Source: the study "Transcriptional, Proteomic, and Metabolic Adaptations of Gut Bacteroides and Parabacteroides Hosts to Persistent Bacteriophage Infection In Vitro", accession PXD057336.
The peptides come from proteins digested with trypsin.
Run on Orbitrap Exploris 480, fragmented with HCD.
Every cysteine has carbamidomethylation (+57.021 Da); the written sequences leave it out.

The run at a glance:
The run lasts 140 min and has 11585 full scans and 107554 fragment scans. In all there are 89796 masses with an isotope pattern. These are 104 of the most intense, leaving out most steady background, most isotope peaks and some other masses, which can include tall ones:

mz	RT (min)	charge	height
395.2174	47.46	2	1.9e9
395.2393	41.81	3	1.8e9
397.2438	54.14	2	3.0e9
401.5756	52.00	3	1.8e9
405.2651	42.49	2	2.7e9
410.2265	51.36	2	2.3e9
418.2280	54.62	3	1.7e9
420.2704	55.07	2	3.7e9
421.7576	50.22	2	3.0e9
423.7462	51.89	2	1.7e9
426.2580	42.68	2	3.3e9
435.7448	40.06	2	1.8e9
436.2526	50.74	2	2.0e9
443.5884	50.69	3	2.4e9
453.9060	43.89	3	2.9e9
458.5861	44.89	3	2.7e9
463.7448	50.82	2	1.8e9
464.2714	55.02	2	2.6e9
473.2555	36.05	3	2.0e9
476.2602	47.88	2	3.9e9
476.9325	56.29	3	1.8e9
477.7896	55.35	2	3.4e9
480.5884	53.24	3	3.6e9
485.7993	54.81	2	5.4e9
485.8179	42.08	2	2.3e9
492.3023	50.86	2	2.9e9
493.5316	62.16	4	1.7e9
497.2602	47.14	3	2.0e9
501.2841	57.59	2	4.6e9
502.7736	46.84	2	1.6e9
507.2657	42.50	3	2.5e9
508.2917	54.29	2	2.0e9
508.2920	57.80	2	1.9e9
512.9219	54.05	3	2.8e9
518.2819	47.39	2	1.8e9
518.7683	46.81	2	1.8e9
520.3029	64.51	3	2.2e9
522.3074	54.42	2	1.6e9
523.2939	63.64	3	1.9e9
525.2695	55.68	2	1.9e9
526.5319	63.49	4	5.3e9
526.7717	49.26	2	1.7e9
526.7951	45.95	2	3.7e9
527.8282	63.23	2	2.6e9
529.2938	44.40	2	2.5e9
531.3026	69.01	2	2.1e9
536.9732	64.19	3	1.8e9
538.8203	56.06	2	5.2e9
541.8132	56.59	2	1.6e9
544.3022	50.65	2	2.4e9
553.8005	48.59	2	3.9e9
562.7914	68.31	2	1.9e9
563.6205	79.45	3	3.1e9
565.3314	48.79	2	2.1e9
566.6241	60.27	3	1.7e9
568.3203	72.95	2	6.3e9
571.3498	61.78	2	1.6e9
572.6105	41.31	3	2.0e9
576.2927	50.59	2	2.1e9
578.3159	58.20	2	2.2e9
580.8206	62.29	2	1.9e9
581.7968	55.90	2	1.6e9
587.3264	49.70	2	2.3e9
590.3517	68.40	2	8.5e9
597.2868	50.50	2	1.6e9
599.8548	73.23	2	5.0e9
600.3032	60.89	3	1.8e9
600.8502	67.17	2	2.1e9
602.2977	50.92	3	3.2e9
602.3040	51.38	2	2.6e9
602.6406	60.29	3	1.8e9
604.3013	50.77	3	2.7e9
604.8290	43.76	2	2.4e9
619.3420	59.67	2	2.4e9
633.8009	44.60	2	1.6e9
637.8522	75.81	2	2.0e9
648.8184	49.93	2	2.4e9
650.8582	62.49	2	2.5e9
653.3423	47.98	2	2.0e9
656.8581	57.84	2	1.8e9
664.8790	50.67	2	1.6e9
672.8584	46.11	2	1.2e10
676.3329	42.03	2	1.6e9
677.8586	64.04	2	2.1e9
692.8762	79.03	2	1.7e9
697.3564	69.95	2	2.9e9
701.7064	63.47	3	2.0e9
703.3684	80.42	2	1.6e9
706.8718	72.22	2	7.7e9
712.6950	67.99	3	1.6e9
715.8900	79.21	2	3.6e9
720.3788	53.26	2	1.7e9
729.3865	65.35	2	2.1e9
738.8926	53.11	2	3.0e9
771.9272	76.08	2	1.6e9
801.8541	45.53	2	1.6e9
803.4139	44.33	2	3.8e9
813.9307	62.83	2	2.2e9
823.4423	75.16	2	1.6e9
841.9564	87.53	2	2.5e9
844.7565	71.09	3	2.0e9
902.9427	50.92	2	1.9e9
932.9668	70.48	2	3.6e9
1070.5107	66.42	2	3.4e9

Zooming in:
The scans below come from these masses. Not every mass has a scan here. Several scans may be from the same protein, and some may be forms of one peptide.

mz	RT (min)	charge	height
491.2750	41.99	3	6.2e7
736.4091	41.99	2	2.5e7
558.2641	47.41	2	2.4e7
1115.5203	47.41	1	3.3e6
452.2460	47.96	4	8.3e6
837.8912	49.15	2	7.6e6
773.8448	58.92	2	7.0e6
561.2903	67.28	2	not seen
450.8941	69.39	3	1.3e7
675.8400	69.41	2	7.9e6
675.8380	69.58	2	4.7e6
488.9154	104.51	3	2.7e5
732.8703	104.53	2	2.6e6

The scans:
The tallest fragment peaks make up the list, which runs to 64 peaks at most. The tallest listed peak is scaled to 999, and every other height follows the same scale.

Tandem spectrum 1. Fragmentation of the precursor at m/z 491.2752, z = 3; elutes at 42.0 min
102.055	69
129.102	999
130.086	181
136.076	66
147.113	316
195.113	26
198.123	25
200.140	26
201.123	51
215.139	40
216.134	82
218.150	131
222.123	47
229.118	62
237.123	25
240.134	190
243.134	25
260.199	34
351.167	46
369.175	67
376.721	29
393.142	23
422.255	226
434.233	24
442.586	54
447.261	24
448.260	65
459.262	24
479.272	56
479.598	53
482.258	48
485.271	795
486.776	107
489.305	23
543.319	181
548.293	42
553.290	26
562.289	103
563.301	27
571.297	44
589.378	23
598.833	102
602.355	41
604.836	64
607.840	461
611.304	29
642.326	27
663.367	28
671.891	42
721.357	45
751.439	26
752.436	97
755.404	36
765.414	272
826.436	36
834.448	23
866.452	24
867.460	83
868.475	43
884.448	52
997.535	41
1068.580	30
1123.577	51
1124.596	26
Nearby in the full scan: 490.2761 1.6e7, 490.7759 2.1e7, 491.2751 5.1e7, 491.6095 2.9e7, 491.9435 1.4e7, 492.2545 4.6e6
Matched peaks:
mz,ion
147.113,y1
218.150,y2
422.255,y7++
486.776,y8++
543.319,y9++
607.840,y10++
671.891,y11++
448.260,y11+++
571.297,b9++
129.102,y1-H2O
130.086,y1-NH3
200.140,y2-H2O
201.123,y2-NH3
598.833,y10-H2O++
240.134,b2-H2O
369.175,b3-H2O
482.258,b4-H2O
611.304,b5-H2O
1123.577,b9-H2O
562.289,b9-H2O++
102.055,a1
485.271,precursor-H2O+++
215.139,internal-EI-CO
243.134,internal-EI
Likeliest peptide: EKEIEIRNEIAK, probability 0.99
Source protein: YicC family protein (DWZ32_15665, A0A3E4IKK5, Bacteroides intestinalis)

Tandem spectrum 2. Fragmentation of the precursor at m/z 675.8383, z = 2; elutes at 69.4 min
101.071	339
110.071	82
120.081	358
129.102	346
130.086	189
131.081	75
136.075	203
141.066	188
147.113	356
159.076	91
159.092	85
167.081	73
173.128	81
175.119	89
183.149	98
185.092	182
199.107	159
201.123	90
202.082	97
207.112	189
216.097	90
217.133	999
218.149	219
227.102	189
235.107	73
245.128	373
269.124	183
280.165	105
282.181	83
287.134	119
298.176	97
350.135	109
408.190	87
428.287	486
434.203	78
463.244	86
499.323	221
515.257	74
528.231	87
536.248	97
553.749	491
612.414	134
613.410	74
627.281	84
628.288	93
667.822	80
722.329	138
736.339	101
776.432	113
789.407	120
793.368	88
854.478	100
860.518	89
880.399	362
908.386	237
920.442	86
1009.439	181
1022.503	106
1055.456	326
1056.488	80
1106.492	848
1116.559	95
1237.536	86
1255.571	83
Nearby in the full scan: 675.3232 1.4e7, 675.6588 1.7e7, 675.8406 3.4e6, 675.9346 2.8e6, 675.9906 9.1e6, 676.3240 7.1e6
Matched peaks:
mz,ion
147.113,y1
854.478,y7
1116.559,y9
235.107,b2
350.135,b3
129.102,y1-H2O
130.086,y1-NH3
207.112,a2
101.071,Imm-Q
110.071,Imm-H
120.081,Imm-F
Likeliest peptide: SFDFHQLSLEK, probability 0.90
Source protein: Glycosyltransferase family 2 protein (BILFYP9_04063, A0A6N2X0T5, Bacteroides intestinalis)

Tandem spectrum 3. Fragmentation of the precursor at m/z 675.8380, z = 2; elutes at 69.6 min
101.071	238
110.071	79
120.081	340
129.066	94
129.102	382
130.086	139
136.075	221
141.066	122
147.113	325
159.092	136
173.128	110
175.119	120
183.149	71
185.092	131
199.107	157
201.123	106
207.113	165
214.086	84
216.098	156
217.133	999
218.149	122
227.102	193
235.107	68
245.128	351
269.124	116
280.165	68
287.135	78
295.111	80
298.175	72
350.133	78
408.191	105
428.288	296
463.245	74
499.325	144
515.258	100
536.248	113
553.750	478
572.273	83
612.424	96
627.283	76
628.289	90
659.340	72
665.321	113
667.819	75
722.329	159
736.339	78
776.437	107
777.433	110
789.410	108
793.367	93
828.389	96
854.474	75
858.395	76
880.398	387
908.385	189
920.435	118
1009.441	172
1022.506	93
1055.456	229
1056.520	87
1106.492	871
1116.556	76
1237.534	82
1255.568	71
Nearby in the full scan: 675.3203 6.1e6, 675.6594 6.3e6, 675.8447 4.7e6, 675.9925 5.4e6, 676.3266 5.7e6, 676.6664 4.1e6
Same precursor as scan 2 and at about the same time. The peaks in common include scan 2's b2, b3, y1, y7 and y9.
Matched peaks:
mz,ion
147.113,y1
854.474,y7
1116.556,y9
235.107,b2
350.133,b3
129.102,y1-H2O
130.086,y1-NH3
207.113,a2
101.071,Imm-Q
110.071,Imm-H
120.081,Imm-F
Likeliest peptide: SFDFHQLSLEK, probability 0.90
Source protein: Glycosyltransferase family 2 protein (BILFYP9_04063, A0A6N2X0T5, Bacteroides intestinalis)

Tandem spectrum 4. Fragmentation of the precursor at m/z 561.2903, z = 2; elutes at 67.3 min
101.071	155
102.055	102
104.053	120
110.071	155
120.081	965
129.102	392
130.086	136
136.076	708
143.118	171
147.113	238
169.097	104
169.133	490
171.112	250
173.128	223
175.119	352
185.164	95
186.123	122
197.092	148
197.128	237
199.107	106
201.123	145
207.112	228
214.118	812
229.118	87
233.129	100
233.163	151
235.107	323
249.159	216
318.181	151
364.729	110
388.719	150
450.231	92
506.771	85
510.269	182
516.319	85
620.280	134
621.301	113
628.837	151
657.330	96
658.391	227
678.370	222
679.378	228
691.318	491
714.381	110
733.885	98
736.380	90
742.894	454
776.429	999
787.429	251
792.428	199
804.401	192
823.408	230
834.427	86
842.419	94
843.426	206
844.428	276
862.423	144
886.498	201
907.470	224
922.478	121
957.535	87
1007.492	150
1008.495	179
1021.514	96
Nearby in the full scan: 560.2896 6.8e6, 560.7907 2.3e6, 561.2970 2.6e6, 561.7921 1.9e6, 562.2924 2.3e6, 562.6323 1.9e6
Matched peaks:
mz,ion
175.119,y1
620.280,y5
691.318,y6
804.401,y7
1008.495,y9
171.112,b2
318.181,b3
143.118,a2
101.071,Imm-Q
102.055,Imm-E
104.053,Imm-M
120.081,Imm-F
Likeliest peptide: LGFIAQEMGR, probability 0.99
Source protein: YicC family protein (DWZ32_15665, A0A3E4IKK5, Bacteroides intestinalis)

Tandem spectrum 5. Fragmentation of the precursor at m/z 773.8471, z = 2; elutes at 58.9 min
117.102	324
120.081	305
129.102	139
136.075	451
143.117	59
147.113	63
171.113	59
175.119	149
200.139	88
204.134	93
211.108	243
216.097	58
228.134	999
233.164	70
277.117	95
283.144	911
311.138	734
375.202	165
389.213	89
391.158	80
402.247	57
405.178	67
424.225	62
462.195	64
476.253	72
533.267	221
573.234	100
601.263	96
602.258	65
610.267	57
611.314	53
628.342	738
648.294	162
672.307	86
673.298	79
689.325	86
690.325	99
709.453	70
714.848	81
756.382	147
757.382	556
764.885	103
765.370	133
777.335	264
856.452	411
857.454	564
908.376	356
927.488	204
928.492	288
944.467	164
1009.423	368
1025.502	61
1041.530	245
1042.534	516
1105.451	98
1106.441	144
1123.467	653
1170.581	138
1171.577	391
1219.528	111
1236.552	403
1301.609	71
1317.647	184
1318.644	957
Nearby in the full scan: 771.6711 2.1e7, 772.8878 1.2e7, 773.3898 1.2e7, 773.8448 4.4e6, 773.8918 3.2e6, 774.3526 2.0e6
Matched peaks:
mz,ion
147.113,y1
204.134,y2
389.213,y4
533.267,y6
648.294,y7
777.335,y8
908.376,y9
1009.423,y10
1123.467,y11
1236.552,y12
311.138,b2
424.225,b3
129.102,y1-H2O
1105.451,y11-H2O
1106.441,y11-NH3
1219.528,y12-NH3
610.267,y12-NH3++
283.144,a2
476.253,internal-FINT
120.081,Imm-F
136.075,Imm-Y
Likeliest peptide: YFINTMEDGSGQGK, probability 0.99
Source protein: YicC family protein (DWZ32_15665, A0A3E4IKK5, Bacteroides intestinalis)
Further peaks fit a co-eluting peptide: VQFENAVEPEQVR, charge 2, m/z 772.89; its peaks: y1 175.119, b2 228.134, b3 375.202, y3 402.247, y5 628.342, b6 689.325, y6 757.382, y7 856.452, y8 927.488, y9 1041.530, y10 1170.581, y11 1317.647

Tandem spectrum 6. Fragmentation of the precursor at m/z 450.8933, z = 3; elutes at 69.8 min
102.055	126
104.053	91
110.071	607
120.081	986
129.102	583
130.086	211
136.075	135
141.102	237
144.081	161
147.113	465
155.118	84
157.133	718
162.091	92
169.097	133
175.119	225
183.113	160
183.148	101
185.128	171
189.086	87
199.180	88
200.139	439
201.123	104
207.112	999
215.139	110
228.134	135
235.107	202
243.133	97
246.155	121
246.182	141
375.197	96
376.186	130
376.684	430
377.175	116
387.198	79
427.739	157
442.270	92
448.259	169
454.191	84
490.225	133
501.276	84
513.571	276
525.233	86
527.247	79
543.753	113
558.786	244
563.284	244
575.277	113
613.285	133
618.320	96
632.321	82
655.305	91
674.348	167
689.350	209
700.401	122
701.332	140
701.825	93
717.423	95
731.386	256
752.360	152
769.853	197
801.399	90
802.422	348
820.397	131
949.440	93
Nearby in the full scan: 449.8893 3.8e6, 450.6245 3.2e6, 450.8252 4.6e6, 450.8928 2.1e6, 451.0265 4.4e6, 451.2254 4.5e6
Matched peaks:
mz,ion
147.113,y1
427.739,y7++
501.276,y8++
558.786,y9++
632.321,y10++
235.107,b2
129.102,y1-H2O
130.086,y1-NH3
207.112,a2
102.055,Imm-E
110.071,Imm-H
120.081,Imm-F
Likeliest peptide: SFDFHQLSLEK, probability 0.99
Source protein: Glycosyltransferase family 2 protein (BILFYP9_04063, A0A6N2X0T5, Bacteroides intestinalis)
Further peaks fit a co-eluting peptide: ALNLDAIHDTVHEMAKDEAR, charge 5, m/z 450.62; its peaks: y1 175.119, b2 185.128, y2 246.155, y3 375.197, y4 490.225, y5 618.320, y7 820.397, y8 949.440

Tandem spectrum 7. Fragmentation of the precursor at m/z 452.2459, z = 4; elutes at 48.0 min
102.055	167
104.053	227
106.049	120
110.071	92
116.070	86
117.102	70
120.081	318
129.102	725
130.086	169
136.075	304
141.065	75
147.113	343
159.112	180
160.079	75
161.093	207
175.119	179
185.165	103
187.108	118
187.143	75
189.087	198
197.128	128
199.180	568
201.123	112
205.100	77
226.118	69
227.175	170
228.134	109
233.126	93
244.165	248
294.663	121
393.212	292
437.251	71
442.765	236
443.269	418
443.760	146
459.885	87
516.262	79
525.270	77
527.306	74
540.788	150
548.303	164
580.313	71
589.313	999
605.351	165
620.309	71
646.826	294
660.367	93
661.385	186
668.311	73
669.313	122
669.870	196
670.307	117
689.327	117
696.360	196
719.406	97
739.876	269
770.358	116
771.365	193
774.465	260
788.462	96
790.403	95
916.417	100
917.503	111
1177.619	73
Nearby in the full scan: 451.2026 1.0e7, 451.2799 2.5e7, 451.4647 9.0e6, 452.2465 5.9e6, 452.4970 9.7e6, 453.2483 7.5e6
Matched peaks:
mz,ion
147.113,y1
660.367,y5
788.462,y6
917.503,y7
540.788,y8++
1177.619,y9
589.313,y9++
393.212,y9+++
646.826,y10++
696.360,y11++
739.876,y12++
790.403,y13++
227.175,b2
129.102,y1-H2O
130.086,y1-NH3
580.313,y9-H2O++
199.180,a2
102.055,Imm-E
136.075,Imm-Y
Likeliest peptide: LLTSVDPYEKERVEK, probability 0.99
Source protein: YicC family protein (DWZ32_15665, A0A3E4IKK5, Bacteroides intestinalis)

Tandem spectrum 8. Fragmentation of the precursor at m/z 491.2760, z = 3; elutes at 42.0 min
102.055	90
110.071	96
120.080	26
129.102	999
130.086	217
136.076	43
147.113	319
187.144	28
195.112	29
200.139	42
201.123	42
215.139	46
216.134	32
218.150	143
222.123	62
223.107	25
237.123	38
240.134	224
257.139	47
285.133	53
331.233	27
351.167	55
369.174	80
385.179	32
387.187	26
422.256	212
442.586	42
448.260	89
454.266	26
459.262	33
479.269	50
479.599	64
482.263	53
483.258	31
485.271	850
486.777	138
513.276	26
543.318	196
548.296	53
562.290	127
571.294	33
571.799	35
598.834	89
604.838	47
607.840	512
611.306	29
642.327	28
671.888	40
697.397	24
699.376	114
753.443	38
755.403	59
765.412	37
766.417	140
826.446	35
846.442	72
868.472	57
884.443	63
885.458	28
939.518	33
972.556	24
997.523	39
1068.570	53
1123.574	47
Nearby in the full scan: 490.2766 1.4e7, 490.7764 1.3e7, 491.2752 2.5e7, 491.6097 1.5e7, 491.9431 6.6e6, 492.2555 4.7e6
The same precursor as scan 1 and at about the same time. Recurring here: that scan's y1, y2, y7++, y8++, y9++, y10++, y11++ and y11+++.
Matched peaks:
mz,ion
147.113,y1
218.150,y2
331.233,y3
422.256,y7++
486.777,y8++
543.318,y9++
607.840,y10++
671.888,y11++
448.260,y11+++
387.187,b3
571.294,b9++
129.102,y1-H2O
130.086,y1-NH3
200.139,y2-H2O
201.123,y2-NH3
598.834,y10-H2O++
240.134,b2-H2O
369.174,b3-H2O
482.263,b4-H2O
611.306,b5-H2O
1123.574,b9-H2O
562.290,b9-H2O++
102.055,a1
485.271,precursor-H2O+++
513.276,internal-EIRN
571.799,b9++ 13C
Likeliest peptide: EKEIEIRNEIAK, probability 0.99
Source protein: YicC family protein (DWZ32_15665, A0A3E4IKK5, Bacteroides intestinalis)

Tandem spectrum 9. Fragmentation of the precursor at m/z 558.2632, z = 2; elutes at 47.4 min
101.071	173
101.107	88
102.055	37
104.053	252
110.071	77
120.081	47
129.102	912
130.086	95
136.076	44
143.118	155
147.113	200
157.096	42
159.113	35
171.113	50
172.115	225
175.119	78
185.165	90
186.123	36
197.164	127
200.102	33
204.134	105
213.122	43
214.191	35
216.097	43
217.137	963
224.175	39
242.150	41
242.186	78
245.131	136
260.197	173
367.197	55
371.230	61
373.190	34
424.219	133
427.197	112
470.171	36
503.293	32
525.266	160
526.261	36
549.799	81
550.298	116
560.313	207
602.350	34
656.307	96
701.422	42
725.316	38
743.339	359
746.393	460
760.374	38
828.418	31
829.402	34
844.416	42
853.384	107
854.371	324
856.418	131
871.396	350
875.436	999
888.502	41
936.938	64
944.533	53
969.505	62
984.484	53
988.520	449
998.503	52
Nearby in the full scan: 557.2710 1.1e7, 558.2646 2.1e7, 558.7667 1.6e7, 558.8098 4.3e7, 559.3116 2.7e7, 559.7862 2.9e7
Matched peaks:
mz,ion
147.113,y1
204.134,y2
367.197,y3
424.219,y4
525.266,y5
656.307,y6
743.339,y7
871.396,y8
984.484,y9
245.131,b2
373.190,b3
129.102,y1-H2O
130.086,y1-NH3
186.123,y2-H2O
853.384,y8-H2O
854.371,y8-NH3
427.197,y8-H2O++
217.137,a2
101.071,Imm-Q
101.107,Imm-K
104.053,Imm-M
136.076,Imm-Y
Likeliest peptide: MIQSMTGYGK, probability 0.99
Source protein: YicC family protein (DWZ32_15665, A0A3E4IKK5, Bacteroides intestinalis)

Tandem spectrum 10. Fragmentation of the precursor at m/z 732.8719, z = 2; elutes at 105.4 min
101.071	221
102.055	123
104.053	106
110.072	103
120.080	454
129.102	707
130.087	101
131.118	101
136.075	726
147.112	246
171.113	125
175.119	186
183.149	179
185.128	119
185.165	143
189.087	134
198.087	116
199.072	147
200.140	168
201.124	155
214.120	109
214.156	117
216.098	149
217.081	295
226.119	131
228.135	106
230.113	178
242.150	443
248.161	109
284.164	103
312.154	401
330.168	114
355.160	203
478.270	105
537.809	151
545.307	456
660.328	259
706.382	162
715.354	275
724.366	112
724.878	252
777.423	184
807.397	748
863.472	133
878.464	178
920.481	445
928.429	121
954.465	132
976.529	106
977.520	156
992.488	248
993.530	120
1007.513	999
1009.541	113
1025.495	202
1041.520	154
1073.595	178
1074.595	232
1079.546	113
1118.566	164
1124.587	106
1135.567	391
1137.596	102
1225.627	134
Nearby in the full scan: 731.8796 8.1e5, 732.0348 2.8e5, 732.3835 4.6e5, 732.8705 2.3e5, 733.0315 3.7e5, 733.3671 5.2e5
Matched peaks:
mz,ion
175.119,y1
545.307,y5
660.328,y6
807.397,y7
920.481,y8
1007.513,y9
1135.567,y10
217.081,b2
330.168,b3
199.072,b2-H2O
312.154,b3-H2O
189.087,a2
242.150,internal-GAL
101.071,Imm-Q
102.055,Imm-E
120.080,Imm-F
Likeliest peptide: DTLQSLFDGALER, probability 0.99
Source protein: Glycosyltransferase family 2 protein (BILFYP9_04063, A0A6N2X0T5, Bacteroides intestinalis)

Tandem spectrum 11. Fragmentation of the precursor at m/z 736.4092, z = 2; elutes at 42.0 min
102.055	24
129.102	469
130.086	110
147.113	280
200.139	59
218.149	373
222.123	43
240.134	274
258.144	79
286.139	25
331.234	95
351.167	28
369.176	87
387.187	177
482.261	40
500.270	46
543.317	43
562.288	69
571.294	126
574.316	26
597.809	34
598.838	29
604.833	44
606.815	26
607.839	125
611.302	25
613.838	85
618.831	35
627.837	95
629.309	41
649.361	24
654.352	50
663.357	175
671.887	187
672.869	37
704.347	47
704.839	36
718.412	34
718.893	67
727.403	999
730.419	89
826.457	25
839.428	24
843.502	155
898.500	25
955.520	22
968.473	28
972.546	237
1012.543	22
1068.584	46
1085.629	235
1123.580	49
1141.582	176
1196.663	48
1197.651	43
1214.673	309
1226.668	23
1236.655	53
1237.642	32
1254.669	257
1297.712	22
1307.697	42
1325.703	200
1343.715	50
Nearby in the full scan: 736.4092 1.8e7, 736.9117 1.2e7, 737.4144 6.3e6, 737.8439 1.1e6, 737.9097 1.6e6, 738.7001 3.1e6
Same neutral mass as scan 1, in a different charge state and at about the same time. Shared peaks include that scan's b9++, y1, y2, y9++, y10++ and y11++.
Matched peaks:
mz,ion
147.113,y1
218.149,y2
331.234,y3
574.316,y5
730.419,y6
843.502,y7
972.546,y8
1085.629,y9
543.317,y9++
1214.673,y10
607.839,y10++
671.887,y11++
258.144,b2
387.187,b3
500.270,b4
629.309,b5
898.500,b7
1012.543,b8
1141.582,b9
571.294,b9++
1254.669,b10
627.837,b10++
1325.703,b11
663.357,b11++
129.102,y1-H2O
130.086,y1-NH3
200.139,y2-H2O
955.520,y8-NH3
1196.663,y10-H2O
1197.651,y10-NH3
598.838,y10-H2O++
240.134,b2-H2O
369.176,b3-H2O
482.261,b4-H2O
611.302,b5-H2O
1123.580,b9-H2O
562.288,b9-H2O++
1236.655,b10-H2O
1237.642,b10-NH3
618.831,b10-H2O++
1307.697,b11-H2O
654.352,b11-H2O++
102.055,a1
1226.668,a10
1297.712,a11
727.403,precursor-H2O++
Likeliest peptide: EKEIEIRNEIAK, probability 0.99
Source protein: YicC family protein (DWZ32_15665, A0A3E4IKK5, Bacteroides intestinalis)

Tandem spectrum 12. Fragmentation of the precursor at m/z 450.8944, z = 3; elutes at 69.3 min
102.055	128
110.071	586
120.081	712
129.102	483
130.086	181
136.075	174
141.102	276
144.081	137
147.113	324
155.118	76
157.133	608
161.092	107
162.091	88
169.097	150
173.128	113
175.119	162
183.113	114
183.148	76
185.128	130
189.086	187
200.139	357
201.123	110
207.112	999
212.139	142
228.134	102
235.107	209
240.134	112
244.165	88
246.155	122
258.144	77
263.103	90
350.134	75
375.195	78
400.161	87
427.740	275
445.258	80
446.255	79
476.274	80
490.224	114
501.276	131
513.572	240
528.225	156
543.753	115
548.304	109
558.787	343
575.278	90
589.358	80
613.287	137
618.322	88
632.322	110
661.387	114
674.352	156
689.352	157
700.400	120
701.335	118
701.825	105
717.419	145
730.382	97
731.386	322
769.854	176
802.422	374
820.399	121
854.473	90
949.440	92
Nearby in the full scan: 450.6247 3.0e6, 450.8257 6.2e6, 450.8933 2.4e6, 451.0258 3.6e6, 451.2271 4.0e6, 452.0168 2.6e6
The same neutral mass as scan 3, at another charge and at about the same time. Recurring here: scan 3's b2, b3, y1 and y7.
Matched peaks:
mz,ion
147.113,y1
476.274,y4
589.358,y5
717.419,y6
854.473,y7
427.740,y7++
501.276,y8++
558.787,y9++
632.322,y10++
235.107,b2
350.134,b3
129.102,y1-H2O
130.086,y1-NH3
258.144,y2-H2O
207.112,a2
400.161,internal-DFH
102.055,Imm-E
110.071,Imm-H
120.081,Imm-F
Likeliest peptide: SFDFHQLSLEK, probability 0.99
Source protein: Glycosyltransferase family 2 protein (BILFYP9_04063, A0A6N2X0T5, Bacteroides intestinalis)
Further peaks fit a co-eluting peptide: ALNLDAIHDTVHEMAKDEAR, charge 5, m/z 450.62; its peaks: y1 175.119, b2 185.128, y2 246.155, y4 490.224, y5 618.322, y7 820.399, y8 949.440

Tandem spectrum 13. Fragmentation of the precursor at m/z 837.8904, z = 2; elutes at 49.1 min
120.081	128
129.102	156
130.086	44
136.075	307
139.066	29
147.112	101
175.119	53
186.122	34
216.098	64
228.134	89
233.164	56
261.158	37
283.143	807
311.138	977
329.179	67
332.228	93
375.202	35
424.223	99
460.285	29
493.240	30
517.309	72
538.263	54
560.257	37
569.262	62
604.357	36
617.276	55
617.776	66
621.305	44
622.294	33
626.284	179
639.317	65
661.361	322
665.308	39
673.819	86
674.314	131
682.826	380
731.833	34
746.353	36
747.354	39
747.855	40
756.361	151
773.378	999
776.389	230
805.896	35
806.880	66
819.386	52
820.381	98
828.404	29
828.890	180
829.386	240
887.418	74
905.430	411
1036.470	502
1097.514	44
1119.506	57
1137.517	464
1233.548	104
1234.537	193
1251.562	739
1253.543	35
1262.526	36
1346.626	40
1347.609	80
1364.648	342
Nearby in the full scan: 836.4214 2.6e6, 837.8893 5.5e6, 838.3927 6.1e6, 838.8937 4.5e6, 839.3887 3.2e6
Against scan 5, the neutral mass is about 128.09 Da heavier. The peaks in common include scan 5's b2, b3 and y1. Shifted by that mass: scan 5's y2 to 332.228 (y3 here), y4 to 517.309 (y5 here), y6 to 661.361 (y7 here), y7 to 776.389 (y8 here), y8 to 905.430 (y9 here).
Matched peaks:
mz,ion
147.112,y1
332.228,y3
460.285,y4
517.309,y5
661.361,y7
776.389,y8
905.430,y9
1036.470,y10
1137.517,y11
569.262,y11++
1251.562,y12
626.284,y12++
1364.648,y13
682.826,y13++
756.361,y14++
311.138,b2
424.223,b3
538.263,b4
639.317,b5
129.102,y1-H2O
130.086,y1-NH3
887.418,y9-H2O
1119.506,y11-H2O
560.257,y11-H2O++
1233.548,y12-H2O
1234.537,y12-NH3
617.276,y12-H2O++
617.776,y12-NH3++
1346.626,y13-H2O
1347.609,y13-NH3
673.819,y13-H2O++
674.314,y13-NH3++
747.354,y14-H2O++
621.305,b5-H2O
283.143,a2
828.890,precursor-H2O++
829.386,precursor-NH3++
186.122,internal-GK
216.098,internal-NT
228.134,internal-IN
233.164,internal-FI-CO
261.158,internal-FI
329.179,internal-INT
375.202,internal-FIN
120.081,Imm-F
136.075,Imm-Y
747.855,y14-H2O++ 13C
Likeliest peptide: YFINTMEDGSGQGKK, probability 0.99
Source protein: YicC family protein (DWZ32_15665, A0A3E4IKK5, Bacteroides intestinalis)

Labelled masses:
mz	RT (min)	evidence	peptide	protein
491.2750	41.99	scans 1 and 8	EKEIEIRNEIAK	YicC family protein (A0A3E4IKK5)
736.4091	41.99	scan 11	EKEIEIRNEIAK	YicC family protein (A0A3E4IKK5)
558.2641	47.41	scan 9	MIQSMTGYGK	YicC family protein (A0A3E4IKK5)
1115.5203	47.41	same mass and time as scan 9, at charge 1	MIQSMTGYGK	YicC family protein (A0A3E4IKK5)
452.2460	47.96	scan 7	LLTSVDPYEKERVEK	YicC family protein (A0A3E4IKK5)
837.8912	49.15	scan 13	YFINTMEDGSGQGKK	YicC family protein (A0A3E4IKK5)
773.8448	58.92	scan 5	YFINTMEDGSGQGK	YicC family protein (A0A3E4IKK5)
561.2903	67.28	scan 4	LGFIAQEMGR	YicC family protein (A0A3E4IKK5)
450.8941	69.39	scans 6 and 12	SFDFHQLSLEK	Glycosyltransferase family 2 protein (A0A6N2X0T5)
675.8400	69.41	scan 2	SFDFHQLSLEK	Glycosyltransferase family 2 protein (A0A6N2X0T5)
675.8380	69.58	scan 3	SFDFHQLSLEK	Glycosyltransferase family 2 protein (A0A6N2X0T5)
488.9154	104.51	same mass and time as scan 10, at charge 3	DTLQSLFDGALER	Glycosyltransferase family 2 protein (A0A6N2X0T5)
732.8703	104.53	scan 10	DTLQSLFDGALER	Glycosyltransferase family 2 protein (A0A6N2X0T5)

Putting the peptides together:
- Scans 1, 4, 5, 7, 8, 9, 11 and 13: 6 peptides of YicC family protein (DWZ32_15665, A0A3E4IKK5, Bacteroides intestinalis). These scans cover residues 1-10, 44-55, 170-184 and 232-256 of its 292 residues.
- Scans 2, 3, 6, 10 and 12: 2 peptides of Glycosyltransferase family 2 protein (BILFYP9_04063, A0A6N2X0T5, Bacteroides intestinalis). These scans cover residues 105-117 and 169-179 of its 238 residues.